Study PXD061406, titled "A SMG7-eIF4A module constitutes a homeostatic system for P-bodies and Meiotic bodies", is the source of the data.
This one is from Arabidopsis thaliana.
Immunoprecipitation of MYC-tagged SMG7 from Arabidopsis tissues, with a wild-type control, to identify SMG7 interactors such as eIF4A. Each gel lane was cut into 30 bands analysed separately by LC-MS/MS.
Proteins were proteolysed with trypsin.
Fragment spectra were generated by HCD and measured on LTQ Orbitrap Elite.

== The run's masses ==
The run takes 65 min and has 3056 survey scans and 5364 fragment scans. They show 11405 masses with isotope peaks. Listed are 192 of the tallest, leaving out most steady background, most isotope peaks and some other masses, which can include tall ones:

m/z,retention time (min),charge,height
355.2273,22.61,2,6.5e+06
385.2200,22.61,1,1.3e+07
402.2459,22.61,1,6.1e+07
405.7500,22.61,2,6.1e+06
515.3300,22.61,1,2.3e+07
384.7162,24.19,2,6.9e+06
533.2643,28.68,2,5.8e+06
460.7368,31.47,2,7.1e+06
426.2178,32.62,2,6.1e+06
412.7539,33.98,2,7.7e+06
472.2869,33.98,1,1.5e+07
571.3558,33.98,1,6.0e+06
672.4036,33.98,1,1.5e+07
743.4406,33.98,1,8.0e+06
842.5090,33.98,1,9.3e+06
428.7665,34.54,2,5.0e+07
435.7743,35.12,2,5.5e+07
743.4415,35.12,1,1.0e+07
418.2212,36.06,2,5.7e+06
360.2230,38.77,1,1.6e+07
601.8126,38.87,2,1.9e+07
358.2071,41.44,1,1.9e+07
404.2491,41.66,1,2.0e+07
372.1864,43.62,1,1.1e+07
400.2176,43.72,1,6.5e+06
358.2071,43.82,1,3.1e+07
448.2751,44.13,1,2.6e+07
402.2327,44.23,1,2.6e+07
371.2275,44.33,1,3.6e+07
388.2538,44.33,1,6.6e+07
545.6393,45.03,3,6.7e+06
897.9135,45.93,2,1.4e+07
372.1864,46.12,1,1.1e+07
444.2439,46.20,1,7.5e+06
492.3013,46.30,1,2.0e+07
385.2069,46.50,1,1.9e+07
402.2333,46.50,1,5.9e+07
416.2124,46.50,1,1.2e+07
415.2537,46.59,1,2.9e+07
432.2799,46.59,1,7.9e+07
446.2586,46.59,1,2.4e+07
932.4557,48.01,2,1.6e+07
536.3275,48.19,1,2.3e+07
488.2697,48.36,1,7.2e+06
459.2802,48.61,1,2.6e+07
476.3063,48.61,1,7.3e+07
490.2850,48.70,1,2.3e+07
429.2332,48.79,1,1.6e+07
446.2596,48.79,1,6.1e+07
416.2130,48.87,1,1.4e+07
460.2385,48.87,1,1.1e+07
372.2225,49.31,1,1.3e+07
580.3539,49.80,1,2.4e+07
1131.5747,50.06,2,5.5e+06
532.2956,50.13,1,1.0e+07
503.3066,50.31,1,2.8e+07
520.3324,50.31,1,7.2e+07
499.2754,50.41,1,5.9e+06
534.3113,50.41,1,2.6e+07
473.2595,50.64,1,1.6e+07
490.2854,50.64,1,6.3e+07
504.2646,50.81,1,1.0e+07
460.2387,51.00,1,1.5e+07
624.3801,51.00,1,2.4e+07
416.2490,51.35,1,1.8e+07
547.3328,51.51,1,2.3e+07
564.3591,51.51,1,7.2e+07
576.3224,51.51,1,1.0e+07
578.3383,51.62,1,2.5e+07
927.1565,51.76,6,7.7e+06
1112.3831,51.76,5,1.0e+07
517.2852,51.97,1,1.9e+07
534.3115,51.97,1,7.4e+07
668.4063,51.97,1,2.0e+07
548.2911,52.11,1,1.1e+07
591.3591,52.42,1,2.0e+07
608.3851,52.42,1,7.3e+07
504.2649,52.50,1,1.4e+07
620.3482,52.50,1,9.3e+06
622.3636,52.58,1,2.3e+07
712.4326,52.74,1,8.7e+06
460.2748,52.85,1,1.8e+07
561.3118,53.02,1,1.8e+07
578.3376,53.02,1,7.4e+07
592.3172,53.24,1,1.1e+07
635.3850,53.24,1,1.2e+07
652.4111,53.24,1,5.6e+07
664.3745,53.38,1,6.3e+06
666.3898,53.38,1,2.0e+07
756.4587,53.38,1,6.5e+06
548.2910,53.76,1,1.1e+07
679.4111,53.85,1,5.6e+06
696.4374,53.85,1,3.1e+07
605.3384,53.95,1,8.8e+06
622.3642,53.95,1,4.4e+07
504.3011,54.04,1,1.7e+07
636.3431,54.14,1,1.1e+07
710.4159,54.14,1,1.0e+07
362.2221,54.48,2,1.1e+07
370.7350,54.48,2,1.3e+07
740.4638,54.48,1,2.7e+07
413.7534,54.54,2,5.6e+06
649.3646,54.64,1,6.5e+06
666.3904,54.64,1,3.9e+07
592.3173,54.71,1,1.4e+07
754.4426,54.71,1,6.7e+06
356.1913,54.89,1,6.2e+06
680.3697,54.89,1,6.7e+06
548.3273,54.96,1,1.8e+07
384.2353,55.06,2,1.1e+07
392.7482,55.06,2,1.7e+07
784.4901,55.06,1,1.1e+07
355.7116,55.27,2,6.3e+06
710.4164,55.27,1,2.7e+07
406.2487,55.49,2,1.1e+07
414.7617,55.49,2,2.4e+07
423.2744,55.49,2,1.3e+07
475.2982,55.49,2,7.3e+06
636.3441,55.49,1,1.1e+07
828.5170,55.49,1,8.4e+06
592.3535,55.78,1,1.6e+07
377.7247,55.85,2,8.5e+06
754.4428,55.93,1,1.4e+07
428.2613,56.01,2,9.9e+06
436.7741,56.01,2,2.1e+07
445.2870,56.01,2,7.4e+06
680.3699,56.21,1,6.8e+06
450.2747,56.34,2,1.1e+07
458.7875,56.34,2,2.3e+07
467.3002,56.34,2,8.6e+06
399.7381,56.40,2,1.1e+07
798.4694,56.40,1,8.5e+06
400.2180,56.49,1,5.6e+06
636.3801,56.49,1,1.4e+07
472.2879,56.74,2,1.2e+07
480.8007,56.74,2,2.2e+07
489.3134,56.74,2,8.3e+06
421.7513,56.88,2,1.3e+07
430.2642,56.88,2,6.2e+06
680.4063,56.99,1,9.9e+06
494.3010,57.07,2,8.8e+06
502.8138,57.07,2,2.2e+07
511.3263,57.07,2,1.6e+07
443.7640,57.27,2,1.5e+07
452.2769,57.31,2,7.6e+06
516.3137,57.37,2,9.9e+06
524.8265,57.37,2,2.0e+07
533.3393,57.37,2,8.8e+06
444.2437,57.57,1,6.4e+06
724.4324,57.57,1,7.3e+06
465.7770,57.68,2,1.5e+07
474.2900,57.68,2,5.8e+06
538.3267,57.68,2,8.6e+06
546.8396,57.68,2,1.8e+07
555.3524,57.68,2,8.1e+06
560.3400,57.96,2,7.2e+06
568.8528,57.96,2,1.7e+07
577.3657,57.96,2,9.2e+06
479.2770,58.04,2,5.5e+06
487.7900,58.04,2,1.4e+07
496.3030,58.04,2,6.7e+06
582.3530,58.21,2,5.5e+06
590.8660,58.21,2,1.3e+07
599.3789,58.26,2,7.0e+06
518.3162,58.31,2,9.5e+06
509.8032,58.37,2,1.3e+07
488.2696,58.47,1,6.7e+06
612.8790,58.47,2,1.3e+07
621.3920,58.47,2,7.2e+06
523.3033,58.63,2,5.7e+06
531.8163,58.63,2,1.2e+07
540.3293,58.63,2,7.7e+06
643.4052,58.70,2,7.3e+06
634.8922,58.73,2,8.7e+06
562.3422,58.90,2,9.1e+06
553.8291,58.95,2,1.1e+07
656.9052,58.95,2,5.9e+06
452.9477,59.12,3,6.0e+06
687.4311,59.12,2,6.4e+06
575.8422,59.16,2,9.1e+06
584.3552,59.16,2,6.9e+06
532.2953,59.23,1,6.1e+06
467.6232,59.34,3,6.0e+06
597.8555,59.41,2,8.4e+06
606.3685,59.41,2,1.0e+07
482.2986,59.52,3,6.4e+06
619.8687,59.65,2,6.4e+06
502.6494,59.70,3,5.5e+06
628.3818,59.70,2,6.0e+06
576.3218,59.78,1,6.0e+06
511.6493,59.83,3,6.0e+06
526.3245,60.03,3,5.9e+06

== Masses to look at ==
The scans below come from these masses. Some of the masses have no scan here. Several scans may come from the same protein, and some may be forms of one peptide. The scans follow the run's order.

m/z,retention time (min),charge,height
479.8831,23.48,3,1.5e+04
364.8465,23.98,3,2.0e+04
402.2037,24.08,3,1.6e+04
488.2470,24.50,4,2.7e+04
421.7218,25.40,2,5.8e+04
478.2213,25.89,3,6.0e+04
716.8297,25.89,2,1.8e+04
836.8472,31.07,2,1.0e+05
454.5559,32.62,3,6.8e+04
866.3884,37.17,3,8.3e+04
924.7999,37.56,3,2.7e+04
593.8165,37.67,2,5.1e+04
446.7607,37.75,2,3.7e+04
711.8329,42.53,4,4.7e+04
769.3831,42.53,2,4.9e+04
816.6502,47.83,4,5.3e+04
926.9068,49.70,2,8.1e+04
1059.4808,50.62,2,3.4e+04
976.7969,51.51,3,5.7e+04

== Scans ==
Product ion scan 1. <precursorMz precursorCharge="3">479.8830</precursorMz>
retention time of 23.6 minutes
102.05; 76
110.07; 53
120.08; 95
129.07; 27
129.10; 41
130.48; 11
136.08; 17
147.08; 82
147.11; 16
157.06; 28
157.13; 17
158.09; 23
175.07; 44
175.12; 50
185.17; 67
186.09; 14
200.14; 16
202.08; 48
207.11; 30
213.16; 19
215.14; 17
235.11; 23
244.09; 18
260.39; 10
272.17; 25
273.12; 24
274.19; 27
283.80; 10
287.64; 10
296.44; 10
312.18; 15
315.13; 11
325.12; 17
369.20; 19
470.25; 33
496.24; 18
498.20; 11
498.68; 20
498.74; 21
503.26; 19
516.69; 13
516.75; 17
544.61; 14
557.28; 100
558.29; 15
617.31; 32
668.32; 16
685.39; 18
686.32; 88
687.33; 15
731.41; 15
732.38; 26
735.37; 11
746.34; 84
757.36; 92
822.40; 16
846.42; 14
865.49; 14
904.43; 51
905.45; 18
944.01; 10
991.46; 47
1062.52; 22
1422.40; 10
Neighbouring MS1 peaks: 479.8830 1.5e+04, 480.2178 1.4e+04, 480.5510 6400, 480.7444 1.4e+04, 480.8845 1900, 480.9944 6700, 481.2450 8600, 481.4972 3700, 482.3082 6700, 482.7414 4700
Call: SSSNASFAESTGHR
Estimated confidence: 99%
Source protein: Kinesin-like protein KIN-14A (KIN14A, Q9LX99)
Explained peaks: 102.05: imm. E | 110.07: imm. H | 120.08: imm. F | 147.08: a2 | 157.06: b2-H2O | 158.09: y1-NH3 | 175.07: b2 | 175.12: y1 | 186.09: int NA | 202.08: int SN | 207.11: int SF-CO | 235.11: int SF | 244.09: b3-H2O | 273.12: int SNA | 312.18: y2 | 369.20: y3 | 470.25: y4 | 496.24: y9^2+ | 557.28: y5 | 668.32: y6-H2O | 686.32: y6 | 757.36: y7 | 904.43: y8 | 991.46: y9

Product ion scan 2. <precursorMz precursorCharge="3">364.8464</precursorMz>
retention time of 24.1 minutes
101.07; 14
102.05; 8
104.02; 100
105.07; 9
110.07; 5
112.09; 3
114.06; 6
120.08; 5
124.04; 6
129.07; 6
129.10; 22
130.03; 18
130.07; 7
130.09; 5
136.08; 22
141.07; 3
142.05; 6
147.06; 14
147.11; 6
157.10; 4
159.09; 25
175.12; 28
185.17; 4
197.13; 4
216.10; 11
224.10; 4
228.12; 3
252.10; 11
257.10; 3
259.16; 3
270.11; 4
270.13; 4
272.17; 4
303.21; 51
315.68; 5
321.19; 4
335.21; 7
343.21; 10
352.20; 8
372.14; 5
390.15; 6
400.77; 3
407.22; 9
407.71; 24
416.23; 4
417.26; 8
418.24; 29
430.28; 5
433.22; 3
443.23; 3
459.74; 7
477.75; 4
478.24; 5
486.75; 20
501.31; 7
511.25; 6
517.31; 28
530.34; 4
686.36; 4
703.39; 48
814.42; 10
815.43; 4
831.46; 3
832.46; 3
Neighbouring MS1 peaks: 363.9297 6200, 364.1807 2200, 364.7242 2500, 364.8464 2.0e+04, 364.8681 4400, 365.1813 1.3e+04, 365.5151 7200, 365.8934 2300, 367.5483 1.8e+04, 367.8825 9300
Call: C[Propionamide]SQWVDKR
Estimated confidence: 99%
Source protein: Myrosinase 2 (TGG2, Q9C5C2)
Explained peaks: 101.07: imm. Q | 112.09: imm. R-NH3 | 147.06: a1 | 159.09: imm. W | 175.12: y1 | 216.10: int SQ | 259.16: y4^2+ | 303.21: y2 | 352.20: y5^2+ | 372.14: b3-H2O | 390.15: b3 | 407.22: y6-H2O^2+ | 407.71: y6-NH3^2+ | 416.23: y6^2+ | 418.24: y3 | 459.74: y7^2+ | 517.31: y4 | 686.36: y5-NH3 | 703.39: y5 | 814.42: y6-NH3 | 831.46: y6 | 832.46: y6 iso1

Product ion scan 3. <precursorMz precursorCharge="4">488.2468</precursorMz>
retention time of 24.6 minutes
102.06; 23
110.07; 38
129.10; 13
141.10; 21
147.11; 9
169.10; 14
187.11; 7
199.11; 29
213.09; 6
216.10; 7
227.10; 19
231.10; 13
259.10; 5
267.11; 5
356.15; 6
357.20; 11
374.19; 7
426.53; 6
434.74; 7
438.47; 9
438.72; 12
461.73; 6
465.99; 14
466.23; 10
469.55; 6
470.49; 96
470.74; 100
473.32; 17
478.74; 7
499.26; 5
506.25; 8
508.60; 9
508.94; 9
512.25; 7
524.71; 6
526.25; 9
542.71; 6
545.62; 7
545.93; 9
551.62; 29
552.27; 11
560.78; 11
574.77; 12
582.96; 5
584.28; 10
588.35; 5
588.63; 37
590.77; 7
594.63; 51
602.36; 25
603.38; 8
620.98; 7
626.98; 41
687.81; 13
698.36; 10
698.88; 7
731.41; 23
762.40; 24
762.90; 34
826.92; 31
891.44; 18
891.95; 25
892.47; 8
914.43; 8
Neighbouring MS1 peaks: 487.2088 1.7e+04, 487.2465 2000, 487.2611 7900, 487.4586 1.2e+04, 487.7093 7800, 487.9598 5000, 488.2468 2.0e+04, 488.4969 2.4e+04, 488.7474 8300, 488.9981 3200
Call: APEEGALREEHEEAVRK
Estimated confidence: 99%
Source protein: Guanylate-binding family protein (GBPL3, F4KG14)
Explained peaks: 102.06: imm. E | 110.07: imm. H | 129.10: y1-H2O | 141.10: a2 | 147.11: y1 | 169.10: b2 | 356.15: int PEE | 357.20: y6-H2O^2+ | 434.74: y7^2+ | 470.49: y16^4+ | 470.74: y16^4+ iso1 | 473.32: y4 | 499.26: y8^2+ | 508.60: y13^3+ | 508.94: y13^3+ iso1 | 551.62: y14^3+ | 594.63: y15^3+ | 602.36: y5 | 626.98: y16^3+ | 731.41: y6 | 762.40: y13^2+ | 762.90: y13^2+ iso1 | 826.92: y14^2+ | 891.44: y15^2+ | 891.95: y15^2+ iso1

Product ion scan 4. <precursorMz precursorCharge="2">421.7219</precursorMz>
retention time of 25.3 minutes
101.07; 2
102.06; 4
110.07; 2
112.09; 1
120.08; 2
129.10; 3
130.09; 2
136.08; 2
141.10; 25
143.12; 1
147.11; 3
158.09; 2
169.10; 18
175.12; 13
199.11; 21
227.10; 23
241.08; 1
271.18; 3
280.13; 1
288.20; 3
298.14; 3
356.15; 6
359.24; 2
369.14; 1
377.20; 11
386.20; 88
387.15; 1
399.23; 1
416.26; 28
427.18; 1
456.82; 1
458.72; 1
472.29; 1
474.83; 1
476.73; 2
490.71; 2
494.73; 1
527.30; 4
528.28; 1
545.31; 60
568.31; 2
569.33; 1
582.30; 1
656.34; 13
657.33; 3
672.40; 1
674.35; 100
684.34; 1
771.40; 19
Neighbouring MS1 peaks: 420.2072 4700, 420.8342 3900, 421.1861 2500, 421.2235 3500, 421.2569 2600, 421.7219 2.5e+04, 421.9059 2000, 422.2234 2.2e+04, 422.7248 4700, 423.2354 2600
Call: APEEGALR
Estimated confidence: 99%
Source protein: Guanylate-binding family protein (GBPL3, F4KG14)
Explained peaks: 102.06: imm. E | 112.09: imm. R-NH3 | 141.10: a2 | 158.09: y1-NH3 | 169.10: b2 | 175.12: y1 | 199.11: int PE-CO | 227.10: int PE | 271.18: y2-NH3 | 280.13: b3-H2O | 288.20: y2 | 298.14: b3 | 356.15: int PEE | 359.24: y3 | 377.20: y7-H2O^2+ | 386.20: y7^2+ | 387.15: int EEGA | 399.23: y4-NH3 | 416.26: y4 | 427.18: b4 | 527.30: y5-H2O | 528.28: y5-NH3 | 545.31: y5 | 656.34: y6-H2O | 674.35: y6 | 771.40: y7

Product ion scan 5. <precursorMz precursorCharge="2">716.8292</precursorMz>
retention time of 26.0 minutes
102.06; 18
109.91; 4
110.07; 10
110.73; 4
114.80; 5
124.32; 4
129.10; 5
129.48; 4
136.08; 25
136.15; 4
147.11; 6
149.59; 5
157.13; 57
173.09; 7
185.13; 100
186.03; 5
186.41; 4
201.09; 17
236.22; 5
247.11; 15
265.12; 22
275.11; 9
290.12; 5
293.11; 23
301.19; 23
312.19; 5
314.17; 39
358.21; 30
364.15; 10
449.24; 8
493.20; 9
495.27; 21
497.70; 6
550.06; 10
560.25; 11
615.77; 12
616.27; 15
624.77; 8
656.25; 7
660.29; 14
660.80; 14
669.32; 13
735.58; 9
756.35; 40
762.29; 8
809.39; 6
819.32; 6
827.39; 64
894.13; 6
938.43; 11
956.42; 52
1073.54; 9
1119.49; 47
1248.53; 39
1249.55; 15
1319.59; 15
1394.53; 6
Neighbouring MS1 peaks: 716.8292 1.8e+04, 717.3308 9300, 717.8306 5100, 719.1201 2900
Call: LAEYEASC[Propionamide]HGPGK
Estimated confidence: 99%
Source protein: Guanylate-binding family protein (GBPL3, F4KG14)
Explained peaks: 102.06: imm. E | 110.07: imm. H | 129.10: y1-H2O | 136.08: imm. Y | 147.11: y1 | 157.13: a2 | 173.09: int AE-CO | 185.13: b2 | 201.09: int AE | 265.12: int EY-CO | 275.11: int EY-H2O | 293.11: int EY | 301.19: y3 | 314.17: b3 | 358.21: y4 | 364.15: int AEY | 493.20: int AEYE | 495.27: y5 | 560.25: y10^2+ | 615.77: y11-H2O^2+ | 616.27: y11-NH3^2+ | 624.77: y11^2+ | 660.29: y12^2+ | 669.32: y6 | 756.35: y7 | 809.39: y8-H2O | 827.39: y8 | 938.43: y9-H2O | 956.42: y9 | 1119.49: y10 | 1248.53: y11 | 1319.59: y12

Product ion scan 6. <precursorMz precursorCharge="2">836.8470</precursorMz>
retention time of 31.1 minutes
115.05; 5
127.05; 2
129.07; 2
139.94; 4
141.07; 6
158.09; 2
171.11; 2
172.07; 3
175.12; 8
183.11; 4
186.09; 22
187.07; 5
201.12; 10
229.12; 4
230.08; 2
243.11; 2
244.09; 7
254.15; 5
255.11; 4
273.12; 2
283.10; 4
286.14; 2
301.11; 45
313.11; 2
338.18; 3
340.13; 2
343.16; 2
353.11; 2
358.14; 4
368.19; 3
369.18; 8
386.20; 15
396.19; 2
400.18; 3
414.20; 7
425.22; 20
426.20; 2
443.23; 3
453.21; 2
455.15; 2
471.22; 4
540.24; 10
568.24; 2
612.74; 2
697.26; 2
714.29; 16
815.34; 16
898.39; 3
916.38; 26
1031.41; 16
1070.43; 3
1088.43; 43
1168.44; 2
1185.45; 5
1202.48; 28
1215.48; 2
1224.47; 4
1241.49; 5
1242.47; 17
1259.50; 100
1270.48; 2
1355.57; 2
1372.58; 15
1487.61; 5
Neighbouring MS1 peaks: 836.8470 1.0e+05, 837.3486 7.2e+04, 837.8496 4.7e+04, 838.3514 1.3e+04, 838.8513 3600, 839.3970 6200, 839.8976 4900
Call: GGADLGNGDTTC[Propionamide]DSYR
Estimated confidence: 99%
Source protein: Myrosinase 2 (TGG2, Q9C5C2)
Explained peaks: 115.05: b2 | 129.07: int GA | 158.09: a3 | 171.11: int LG | 172.07: int GN | 175.12: y1 | 186.09: b3 | 187.07: int AD | 244.09: int GAD | 273.12: a4 | 283.10: b4-H2O | 286.14: int DLG | 301.11: b4 | 338.18: y2 | 386.20: a5 | 396.19: b5-H2O | 400.18: int DLGN | 414.20: b5 | 425.22: y3 | 443.23: a6 | 453.21: b6-H2O | 471.22: b6 | 540.24: y4 | 568.24: b7-NH3 | 697.26: y5-NH3 | 714.29: y5 | 815.34: y6 | 916.38: y7 | 1031.41: y8 | 1088.43: y9 | 1185.45: y10-NH3 | 1202.48: y10 | 1241.49: y11-H2O | 1242.47: y11-NH3 | 1259.50: y11 | 1355.57: y12-NH3 | 1372.58: y12 | 1487.61: y13

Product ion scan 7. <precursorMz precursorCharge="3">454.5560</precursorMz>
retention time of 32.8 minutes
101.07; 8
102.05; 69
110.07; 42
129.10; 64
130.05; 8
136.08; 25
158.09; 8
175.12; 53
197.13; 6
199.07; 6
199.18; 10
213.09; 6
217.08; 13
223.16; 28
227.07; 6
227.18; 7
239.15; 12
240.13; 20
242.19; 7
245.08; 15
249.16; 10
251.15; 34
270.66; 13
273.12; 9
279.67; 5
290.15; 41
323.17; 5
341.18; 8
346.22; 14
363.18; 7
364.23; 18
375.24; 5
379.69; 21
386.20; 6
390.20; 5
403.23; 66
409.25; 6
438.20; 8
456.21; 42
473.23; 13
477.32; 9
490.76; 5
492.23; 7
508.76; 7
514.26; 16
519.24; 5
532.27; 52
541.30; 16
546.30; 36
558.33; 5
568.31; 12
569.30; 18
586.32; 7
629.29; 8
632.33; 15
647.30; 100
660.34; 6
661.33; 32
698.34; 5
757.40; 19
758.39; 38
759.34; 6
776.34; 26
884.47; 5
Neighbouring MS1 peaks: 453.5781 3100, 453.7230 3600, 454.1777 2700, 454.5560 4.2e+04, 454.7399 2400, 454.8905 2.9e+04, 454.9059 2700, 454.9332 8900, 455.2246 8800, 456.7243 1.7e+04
Call: QKTDLEDELDR
Estimated confidence: 99%
Source protein: Guanylate-binding family protein (GBPL3, F4KG14)
Explained peaks: 101.07: a1 | 102.05: imm. E | 158.09: y1-NH3 | 175.12: y1 | 199.07: int TD-H2O | 217.08: int TD | 227.07: int ED-H2O | 239.15: b2-H2O | 240.13: b2-NH3 | 245.08: int ED | 273.12: y2-NH3 | 290.15: y2 | 341.18: b3-NH3 | 386.20: y3-NH3 | 403.23: y3 | 456.21: b4-NH3 | 473.23: b4 | 514.26: y4-H2O | 532.27: y4 | 558.33: a5 | 568.31: b5-H2O | 569.30: b5-NH3 | 586.32: b5 | 629.29: y5-H2O | 647.30: y5 | 698.34: b6-NH3 | 776.34: y6

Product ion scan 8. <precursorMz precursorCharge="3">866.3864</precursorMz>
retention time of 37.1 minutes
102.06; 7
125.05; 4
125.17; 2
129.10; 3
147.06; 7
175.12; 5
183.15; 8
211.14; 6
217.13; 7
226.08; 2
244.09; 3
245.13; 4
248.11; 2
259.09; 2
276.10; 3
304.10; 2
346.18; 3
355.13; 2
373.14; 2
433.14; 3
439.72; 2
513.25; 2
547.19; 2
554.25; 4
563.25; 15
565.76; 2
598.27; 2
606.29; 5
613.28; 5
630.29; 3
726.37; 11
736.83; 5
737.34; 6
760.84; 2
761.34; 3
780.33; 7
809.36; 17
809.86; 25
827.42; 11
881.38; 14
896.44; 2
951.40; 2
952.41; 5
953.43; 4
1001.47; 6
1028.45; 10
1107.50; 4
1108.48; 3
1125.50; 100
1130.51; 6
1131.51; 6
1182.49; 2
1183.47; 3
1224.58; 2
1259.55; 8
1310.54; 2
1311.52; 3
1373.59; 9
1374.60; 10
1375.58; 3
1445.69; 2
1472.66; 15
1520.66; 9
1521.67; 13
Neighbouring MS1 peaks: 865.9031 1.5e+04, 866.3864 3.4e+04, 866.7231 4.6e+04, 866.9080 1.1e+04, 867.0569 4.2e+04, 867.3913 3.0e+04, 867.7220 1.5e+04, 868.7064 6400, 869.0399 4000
Call: KPEEEITC[Propionamide]EENVPFTC[Propionamide]SQTDR
Estimated confidence: 99%
Source protein: Myrosinase 2 (TGG2, Q9C5C2)
Explained peaks: 102.06: imm. E | 175.12: y1 | 217.13: int PF-CO | 226.08: int EN-H2O | 244.09: int EN | 245.13: int PF | 248.11: int TC[Propionamide]-CO | 259.09: int EE | 276.10: int TC[Propionamide] | 304.10: int C[Propionamide]E | 346.18: int PFT | 355.13: int EEN-H2O | 373.14: int EEN | 433.14: int C[Propionamide]EE | 547.19: int C[Propionamide]EEN | 554.25: y9-H2O^2+ | 563.25: y9^2+ | 565.76: b9^2+ | 598.27: int PEEEI | 606.29: y5 | 613.28: b5 | 726.37: b6 | 736.83: b12^2+ | 737.34: b12^2+ iso1 | 780.33: y6 | 827.42: b7 | 881.38: y7 | 1001.47: b8 | 1028.45: y8 | 1107.50: y9-H2O | 1108.48: y9-NH3 | 1125.50: y9 | 1130.51: b9 | 1131.51: b9 iso1 | 1224.58: y10 | 1259.55: b10 | 1373.59: b11 | 1374.60: b11 iso1 | 1472.66: b12

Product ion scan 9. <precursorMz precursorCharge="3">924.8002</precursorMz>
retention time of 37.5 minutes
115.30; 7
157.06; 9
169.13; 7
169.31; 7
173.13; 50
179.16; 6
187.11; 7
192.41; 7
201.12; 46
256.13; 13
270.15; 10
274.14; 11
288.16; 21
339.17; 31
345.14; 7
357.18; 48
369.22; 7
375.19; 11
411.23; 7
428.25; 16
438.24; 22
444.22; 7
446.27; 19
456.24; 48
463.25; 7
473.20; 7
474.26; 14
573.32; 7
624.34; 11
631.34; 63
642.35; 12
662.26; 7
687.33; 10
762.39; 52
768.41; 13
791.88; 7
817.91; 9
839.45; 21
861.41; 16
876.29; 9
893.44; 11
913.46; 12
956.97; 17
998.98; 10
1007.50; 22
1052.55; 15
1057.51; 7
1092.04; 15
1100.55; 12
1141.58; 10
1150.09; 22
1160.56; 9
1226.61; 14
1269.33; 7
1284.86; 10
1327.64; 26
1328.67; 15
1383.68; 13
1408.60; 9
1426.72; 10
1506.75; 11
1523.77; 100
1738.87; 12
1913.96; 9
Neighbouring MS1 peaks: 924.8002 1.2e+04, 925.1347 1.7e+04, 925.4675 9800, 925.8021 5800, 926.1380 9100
Call: SLSSVVSVTSSSQPVTC[Propionamide]NVAHPATNTK
Estimated confidence: 99%
Explained peaks: 173.13: a2 | 187.11: int SV | 201.12: b2 | 270.15: b3-H2O | 274.14: int SSV | 288.16: b3 | 357.18: b4-H2O | 375.19: b4 | 411.23: y8-H2O^2+ | 446.27: a5 | 456.24: b5-H2O | 463.25: y4 | 474.26: b5 | 573.32: b6 | 631.34: y6 | 642.35: b7-H2O | 762.39: y14^2+ | 768.41: y7 | 817.91: y15-NH3^2+ | 839.45: y8 | 861.41: y16-NH3^2+ | 913.46: y17^2+ | 956.97: y18^2+ | 998.98: y19-NH3^2+ | 1007.50: y19^2+ | 1052.55: y10 | 1092.04: y21-NH3^2+ | 1100.55: y21^2+ | 1141.58: y22-NH3^2+ | 1150.09: y22^2+ | 1226.61: y11 | 1327.64: y12 | 1328.67: b14-H2O | 1426.72: y13 | 1506.75: y14-NH3 | 1523.77: y14 | 1738.87: y16

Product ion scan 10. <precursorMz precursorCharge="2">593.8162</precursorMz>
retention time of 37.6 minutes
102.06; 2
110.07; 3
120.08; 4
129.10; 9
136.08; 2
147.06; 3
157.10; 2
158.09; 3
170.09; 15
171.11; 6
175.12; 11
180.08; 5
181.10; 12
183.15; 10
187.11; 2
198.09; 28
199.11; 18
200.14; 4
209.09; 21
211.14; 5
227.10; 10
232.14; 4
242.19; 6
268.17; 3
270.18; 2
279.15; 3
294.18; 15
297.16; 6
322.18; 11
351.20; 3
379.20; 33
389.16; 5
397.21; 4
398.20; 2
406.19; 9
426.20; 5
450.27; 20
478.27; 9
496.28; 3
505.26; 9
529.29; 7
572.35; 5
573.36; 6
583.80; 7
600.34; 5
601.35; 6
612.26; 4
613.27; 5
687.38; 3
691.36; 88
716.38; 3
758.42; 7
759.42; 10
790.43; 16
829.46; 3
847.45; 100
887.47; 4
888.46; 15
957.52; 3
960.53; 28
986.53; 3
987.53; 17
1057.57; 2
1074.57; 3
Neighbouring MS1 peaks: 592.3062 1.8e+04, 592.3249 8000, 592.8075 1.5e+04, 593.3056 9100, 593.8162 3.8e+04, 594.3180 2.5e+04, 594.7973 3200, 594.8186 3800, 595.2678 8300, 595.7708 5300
Call: EPIGVVSVC[Propionamide]GR
Estimated confidence: 99%
Source protein: Guanylate-binding family protein (GBPL3, F4KG14)
Explained peaks: 102.06: a1 | 129.10: int GV-CO | 157.10: int GV | 158.09: y1-NH3 | 171.11: int IG | 175.12: y1 | 183.15: int PI-CO | 187.11: int VS | 199.11: a2 | 209.09: b2-H2O | 211.14: int PI | 227.10: b2 | 232.14: y2 | 268.17: int PIG | 270.18: int IGV | 322.18: b3-H2O | 379.20: b4-H2O | 389.16: y3-NH3 | 397.21: b4 | 406.19: y3 | 478.27: b5-H2O | 496.28: b5 | 505.26: y4 | 529.29: y10^2+ | 691.36: y6 | 790.43: y7 | 847.45: y8 | 960.53: y9 | 1057.57: y10

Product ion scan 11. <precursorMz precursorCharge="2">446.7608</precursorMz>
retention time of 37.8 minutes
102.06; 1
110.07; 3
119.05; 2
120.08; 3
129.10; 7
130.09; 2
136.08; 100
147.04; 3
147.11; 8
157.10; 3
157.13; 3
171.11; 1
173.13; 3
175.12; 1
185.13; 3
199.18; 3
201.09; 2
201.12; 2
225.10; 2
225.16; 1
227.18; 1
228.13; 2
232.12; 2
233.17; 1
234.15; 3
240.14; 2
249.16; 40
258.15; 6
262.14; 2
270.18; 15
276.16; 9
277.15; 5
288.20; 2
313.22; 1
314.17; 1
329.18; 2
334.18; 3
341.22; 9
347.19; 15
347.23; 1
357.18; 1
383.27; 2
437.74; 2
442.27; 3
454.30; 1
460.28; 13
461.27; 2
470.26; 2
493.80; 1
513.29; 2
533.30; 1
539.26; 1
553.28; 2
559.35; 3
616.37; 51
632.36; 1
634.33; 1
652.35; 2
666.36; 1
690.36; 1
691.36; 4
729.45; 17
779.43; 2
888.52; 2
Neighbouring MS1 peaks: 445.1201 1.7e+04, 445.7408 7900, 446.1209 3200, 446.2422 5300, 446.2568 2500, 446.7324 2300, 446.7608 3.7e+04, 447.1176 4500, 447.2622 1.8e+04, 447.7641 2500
Call: YLGVLAEK
Estimated confidence: 99%
Source protein: Kinesin-like protein KIN-14A (KIN14A, Q9LX99)
Explained peaks: 102.06: imm. E | 129.10: y1-H2O | 130.09: y1-NH3 | 136.08: imm. Y | 147.11: y1 | 157.10: int GV | 157.13: int LA-CO | 171.11: int LG | 185.13: int LA | 201.09: int AE | 249.16: a2 | 258.15: y2-H2O | 270.18: int LGV | 276.16: y2 | 277.15: b2 | 314.17: int LAE | 329.18: y3-H2O | 334.18: b3 | 341.22: int GVLA | 347.19: y3 | 383.27: int LGVL | 442.27: y4-H2O | 460.28: y4 | 559.35: y5 | 616.37: y6 | 729.45: y7

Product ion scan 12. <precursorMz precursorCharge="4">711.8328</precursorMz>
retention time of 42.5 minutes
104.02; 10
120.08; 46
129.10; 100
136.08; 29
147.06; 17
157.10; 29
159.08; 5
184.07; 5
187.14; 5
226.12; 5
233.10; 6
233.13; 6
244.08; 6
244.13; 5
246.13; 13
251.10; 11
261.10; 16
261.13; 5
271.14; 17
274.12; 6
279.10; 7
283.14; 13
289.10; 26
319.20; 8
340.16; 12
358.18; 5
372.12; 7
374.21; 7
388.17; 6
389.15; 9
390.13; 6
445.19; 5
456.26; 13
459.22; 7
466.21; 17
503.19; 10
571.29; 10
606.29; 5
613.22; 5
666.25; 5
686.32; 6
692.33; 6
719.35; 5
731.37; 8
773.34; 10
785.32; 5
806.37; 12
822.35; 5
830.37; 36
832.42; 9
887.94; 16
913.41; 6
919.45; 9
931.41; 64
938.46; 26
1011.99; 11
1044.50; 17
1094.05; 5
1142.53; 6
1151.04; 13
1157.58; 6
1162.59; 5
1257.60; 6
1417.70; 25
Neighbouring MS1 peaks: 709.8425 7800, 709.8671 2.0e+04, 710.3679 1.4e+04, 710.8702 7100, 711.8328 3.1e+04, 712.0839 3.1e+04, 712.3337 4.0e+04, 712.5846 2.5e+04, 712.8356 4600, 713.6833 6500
Call: GVNC[Propionamide]VDYFTGGDKPYLITGSDDHTAK
Estimated confidence: 99%
Source protein: Coatomer subunit beta'-2 (At1g52360, Q9C827) (or a close relative)
Explained peaks: 120.08: imm. F | 129.10: a2 | 136.08: imm. Y | 157.10: b2 | 159.08: int TG | 233.13: int PY-CO | 244.13: int DK | 246.13: int C[Propionamide]V-CO | 251.10: int DY-CO | 261.10: int NC[Propionamide]-CO | 261.13: int PY | 271.14: b3 | 274.12: int C[Propionamide]V | 279.10: int DY | 289.10: int NC[Propionamide] | 319.20: y3 | 358.18: int GGDK | 374.21: int PYL | 388.17: int VNC[Propionamide] | 389.15: int C[Propionamide]VD | 445.19: b4 | 456.26: y4 | 466.21: y9^2+ | 503.19: int NC[Propionamide]VD | 571.29: y5 | 773.34: y7 | 822.35: b7 | 830.37: y8 | 887.94: y17^2+ | 913.41: y9-H2O | 931.41: y9 | 938.46: y18^2+ | 1011.99: y19^2+ | 1044.50: y10 | 1142.53: y21-NH3^2+ | 1151.04: y21^2+ | 1157.58: y11 | 1417.70: y13

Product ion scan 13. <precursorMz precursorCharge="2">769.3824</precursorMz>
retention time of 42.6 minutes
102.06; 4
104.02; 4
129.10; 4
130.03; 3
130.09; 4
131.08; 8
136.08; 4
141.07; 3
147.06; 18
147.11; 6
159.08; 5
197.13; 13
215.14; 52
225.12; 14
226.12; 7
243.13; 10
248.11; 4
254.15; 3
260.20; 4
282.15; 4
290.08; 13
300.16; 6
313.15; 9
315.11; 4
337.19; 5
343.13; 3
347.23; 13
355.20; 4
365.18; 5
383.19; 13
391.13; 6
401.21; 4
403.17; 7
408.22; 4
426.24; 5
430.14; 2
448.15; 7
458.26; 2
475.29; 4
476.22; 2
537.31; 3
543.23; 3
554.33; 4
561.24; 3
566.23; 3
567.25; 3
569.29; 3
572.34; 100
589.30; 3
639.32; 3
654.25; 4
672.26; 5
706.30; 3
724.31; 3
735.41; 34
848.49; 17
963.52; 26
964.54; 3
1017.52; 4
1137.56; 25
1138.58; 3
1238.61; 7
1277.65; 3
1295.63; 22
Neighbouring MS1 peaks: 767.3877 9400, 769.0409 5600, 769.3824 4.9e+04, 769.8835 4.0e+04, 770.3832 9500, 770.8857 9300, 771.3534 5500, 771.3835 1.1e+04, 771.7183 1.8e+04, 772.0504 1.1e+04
Call: ELGTC[Propionamide]DLYPQSLK
Estimated confidence: 99%
Source protein: Coatomer subunit beta'-2 (At1g52360, Q9C827) (or a close relative)
Explained peaks: 102.06: a1 | 129.10: y1-H2O | 130.09: y1-NH3 | 131.08: int GT-CO | 136.08: imm. Y | 141.07: int GT-H2O | 147.11: y1 | 159.08: int GT | 215.14: a2 | 225.12: b2-H2O | 226.12: int PQ | 243.13: b2 | 260.20: y2 | 282.15: b3-H2O | 290.08: int C[Propionamide]D | 300.16: b3 | 313.15: int PQS | 347.23: y3 | 383.19: b4-H2O | 391.13: int TC[Propionamide]D | 401.21: b4 | 403.17: int C[Propionamide]DL | 426.24: int PQSL | 448.15: int GTC[Propionamide]D | 458.26: y4-NH3 | 475.29: y4 | 554.33: y5-H2O | 566.23: int C[Propionamide]DLY | 569.29: y9^2+ | 572.34: y5 | 672.26: b6-H2O | 735.41: y6 | 848.49: y7 | 963.52: y8 | 1137.56: y9 | 1238.61: y10 | 1295.63: y11

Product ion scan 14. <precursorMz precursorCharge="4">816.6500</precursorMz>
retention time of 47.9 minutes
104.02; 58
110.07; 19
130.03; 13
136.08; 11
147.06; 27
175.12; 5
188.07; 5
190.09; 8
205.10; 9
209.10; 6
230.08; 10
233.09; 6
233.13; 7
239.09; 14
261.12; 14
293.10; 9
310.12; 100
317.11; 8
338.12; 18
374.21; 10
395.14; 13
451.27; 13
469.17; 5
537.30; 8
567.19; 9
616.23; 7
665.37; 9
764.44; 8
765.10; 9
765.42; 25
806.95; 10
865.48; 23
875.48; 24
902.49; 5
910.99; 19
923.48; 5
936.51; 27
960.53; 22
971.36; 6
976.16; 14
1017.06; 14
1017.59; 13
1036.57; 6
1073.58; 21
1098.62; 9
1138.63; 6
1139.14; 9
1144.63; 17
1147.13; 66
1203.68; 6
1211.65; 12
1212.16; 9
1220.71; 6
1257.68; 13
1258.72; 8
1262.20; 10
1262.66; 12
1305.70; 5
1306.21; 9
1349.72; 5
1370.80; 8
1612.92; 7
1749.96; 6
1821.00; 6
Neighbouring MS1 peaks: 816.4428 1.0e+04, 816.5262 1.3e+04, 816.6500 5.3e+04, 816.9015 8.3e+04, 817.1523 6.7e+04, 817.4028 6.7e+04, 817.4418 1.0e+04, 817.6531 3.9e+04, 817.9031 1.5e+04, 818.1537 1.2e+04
Call: C[Propionamide]YGGDSSTEPYIVAHNQLLAHATVVDLYR
Estimated confidence: 99%
Source protein: Myrosinase 2 (TGG2, Q9C5C2)
Explained peaks: 110.07: imm. H | 136.08: imm. Y | 147.06: a1 | 175.12: y1 | 209.10: int AH | 230.08: int GGD | 233.13: int PY-CO | 261.12: int PY | 310.12: a2 | 317.11: int GGDS | 338.12: b2 | 374.21: y6-NH3^2+ | 395.14: b3 | 451.27: y3 | 537.30: y9^2+ | 567.19: b5 | 665.37: y5 | 764.44: y6 | 765.10: y20^3+ | 806.95: y14^2+ | 865.48: y7 | 875.48: y15^2+ | 902.49: y16-NH3^2+ | 910.99: y16^2+ | 936.51: y8 | 960.53: y17^2+ | 971.36: b9 | 976.16: y27^3+ | 1017.06: y18^2+ | 1073.58: y9 | 1098.62: y19^2+ | 1138.63: y20-NH3^2+ | 1139.14: y20-NH3^2+ iso1 | 1144.63: y10 | 1147.13: y20^2+ | 1211.65: y21^2+ | 1257.68: y11 | 1262.20: y22^2+ | 1305.70: y23^2+ | 1370.80: y12 | 1612.92: y14 | 1749.96: y15 | 1821.00: y16

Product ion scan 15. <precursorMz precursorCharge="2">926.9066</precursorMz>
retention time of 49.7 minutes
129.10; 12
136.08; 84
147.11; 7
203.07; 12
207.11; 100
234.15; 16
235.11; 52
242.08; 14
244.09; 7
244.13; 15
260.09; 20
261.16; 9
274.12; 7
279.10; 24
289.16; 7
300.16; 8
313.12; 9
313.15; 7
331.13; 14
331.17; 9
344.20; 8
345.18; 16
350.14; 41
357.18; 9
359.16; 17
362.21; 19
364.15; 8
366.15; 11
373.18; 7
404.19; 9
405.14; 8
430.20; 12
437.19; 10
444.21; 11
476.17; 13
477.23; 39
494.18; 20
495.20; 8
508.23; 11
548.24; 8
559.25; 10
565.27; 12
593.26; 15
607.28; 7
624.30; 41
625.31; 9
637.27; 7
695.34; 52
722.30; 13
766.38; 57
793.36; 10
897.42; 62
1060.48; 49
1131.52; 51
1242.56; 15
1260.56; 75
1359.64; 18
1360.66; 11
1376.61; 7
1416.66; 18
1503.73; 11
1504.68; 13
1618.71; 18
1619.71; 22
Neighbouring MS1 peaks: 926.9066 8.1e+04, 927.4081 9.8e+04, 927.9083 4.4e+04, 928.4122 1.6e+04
Call: AYDSGVEAYMAAFDQSK
Estimated confidence: 99%
Source protein: Guanylate-binding family protein (GBPL3, F4KG14)
Explained peaks: 129.10: y1-H2O | 136.08: imm. Y | 147.11: y1 | 203.07: int DS | 207.11: a2 | 234.15: y2 | 235.11: b2 | 242.08: int DSG-H2O | 244.09: int DQ | 244.13: int SGV | 260.09: int DSG | 274.12: int MAA | 279.10: int YD | 344.20: y3-H2O | 345.18: y3-NH3 | 350.14: b3 | 357.18: int GVEA | 359.16: int DSGV | 362.21: y3 | 364.15: int EAY | 366.15: int AYM | 437.19: int AYMA | 476.17: b5-H2O | 477.23: y4 | 565.27: a6 | 593.26: b6 | 624.30: y5 | 695.34: y6 | 722.30: b7 | 766.38: y7 | 897.42: y8 | 1060.48: y9 | 1131.52: y10 | 1242.56: y11-H2O | 1260.56: y11 | 1359.64: y12 | 1416.66: y13 | 1618.71: y15 | 1619.71: y15 iso1

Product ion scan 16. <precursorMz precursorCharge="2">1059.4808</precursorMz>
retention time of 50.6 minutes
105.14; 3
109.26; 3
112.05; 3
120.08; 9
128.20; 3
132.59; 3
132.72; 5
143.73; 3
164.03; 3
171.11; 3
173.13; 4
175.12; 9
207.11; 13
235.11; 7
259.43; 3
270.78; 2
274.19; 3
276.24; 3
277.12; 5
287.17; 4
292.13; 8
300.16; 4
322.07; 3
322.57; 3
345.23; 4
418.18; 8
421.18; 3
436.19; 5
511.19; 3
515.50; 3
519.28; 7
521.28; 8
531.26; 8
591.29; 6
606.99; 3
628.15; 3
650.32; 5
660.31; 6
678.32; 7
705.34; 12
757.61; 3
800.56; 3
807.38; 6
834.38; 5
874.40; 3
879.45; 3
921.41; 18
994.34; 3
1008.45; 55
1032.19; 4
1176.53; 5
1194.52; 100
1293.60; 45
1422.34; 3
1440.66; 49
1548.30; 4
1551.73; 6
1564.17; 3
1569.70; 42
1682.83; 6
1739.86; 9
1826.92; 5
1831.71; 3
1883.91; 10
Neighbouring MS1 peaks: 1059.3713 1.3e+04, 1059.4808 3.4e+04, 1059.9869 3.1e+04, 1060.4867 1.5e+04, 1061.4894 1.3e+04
Call: SFGSGLEFVWSSEGEC[Propionamide]AVR
Estimated confidence: 99%
Source protein: Coatomer subunit beta'-2 (At1g52360, Q9C827) (or a close relative)
Explained peaks: 120.08: imm. F | 171.11: int GL | 175.12: y1 | 207.11: a2 | 235.11: b2 | 274.19: y2 | 277.12: int EF | 292.13: b3 | 300.16: int GLE | 345.23: y3 | 418.18: b5-H2O | 436.19: b5 | 519.28: y4 | 531.26: b6-H2O | 660.31: b7-H2O | 678.32: b7 | 705.34: y6 | 807.38: b8-H2O | 834.38: y7 | 921.41: y8 | 1008.45: y9 | 1176.53: y10-H2O | 1194.52: y10 | 1293.60: y11 | 1440.66: y12 | 1569.70: y13

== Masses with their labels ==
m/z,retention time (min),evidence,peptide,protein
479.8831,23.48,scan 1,SSSNASFAESTGHR,KIN14A
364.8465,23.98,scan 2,C[Propionamide]SQWVDKR,TGG2
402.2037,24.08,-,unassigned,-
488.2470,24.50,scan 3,APEEGALREEHEEAVRK,GBPL3
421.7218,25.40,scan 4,APEEGALR,GBPL3
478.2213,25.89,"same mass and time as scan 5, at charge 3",LAEYEASC[Propionamide]HGPGK,GBPL3
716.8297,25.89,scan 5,LAEYEASC[Propionamide]HGPGK,GBPL3
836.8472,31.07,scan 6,GGADLGNGDTTC[Propionamide]DSYR,TGG2
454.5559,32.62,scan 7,QKTDLEDELDR,GBPL3
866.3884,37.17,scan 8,KPEEEITC[Propionamide]EENVPFTC[Propionamide]SQTDR,TGG2
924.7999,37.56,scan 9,SLSSVVSVTSSSQPVTC[Propionamide]NVAHPATNTK,-
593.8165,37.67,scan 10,EPIGVVSVC[Propionamide]GR,GBPL3
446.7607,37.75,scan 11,YLGVLAEK,KIN14A
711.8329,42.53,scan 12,GVNC[Propionamide]VDYFTGGDKPYLITGSDDHTAK,At1g52360 (or a close relative)
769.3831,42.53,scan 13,ELGTC[Propionamide]DLYPQSLK,At1g52360 (or a close relative)
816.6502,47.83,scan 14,C[Propionamide]YGGDSSTEPYIVAHNQLLAHATVVDLYR,TGG2
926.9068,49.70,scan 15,AYDSGVEAYMAAFDQSK,GBPL3
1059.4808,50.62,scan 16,SFGSGLEFVWSSEGEC[Propionamide]AVR,At1g52360 (or a close relative)
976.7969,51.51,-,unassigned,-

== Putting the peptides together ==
- Scans 1 and 11: 2 peptides of Kinesin-like protein KIN-14A (KIN14A, Q9LX99). These scans cover residues 23-36 and 100-107 of its 1273 residues.
- Scans 2, 6, 8 and 14: 4 peptides of Myrosinase 2 (TGG2, Q9C5C2). These scans cover residues 29-49, 92-107 and 236-272 of its 547 residues.
- Scans 3, 4, 5, 7, 10 and 15: 6 peptides of Guanylate-binding family protein (GBPL3, F4KG14). These scans cover residues 68-78, 357-390, 469-481 and 846-856 of its 1082 residues.
- Scans 12, 13 and 16: 3 peptides of Coatomer subunit beta'-2 (At1g52360, Q9C827). These scans cover residues 187-212, 348-360 and 388-406 of its 926 residues. Each could also come from a close relative.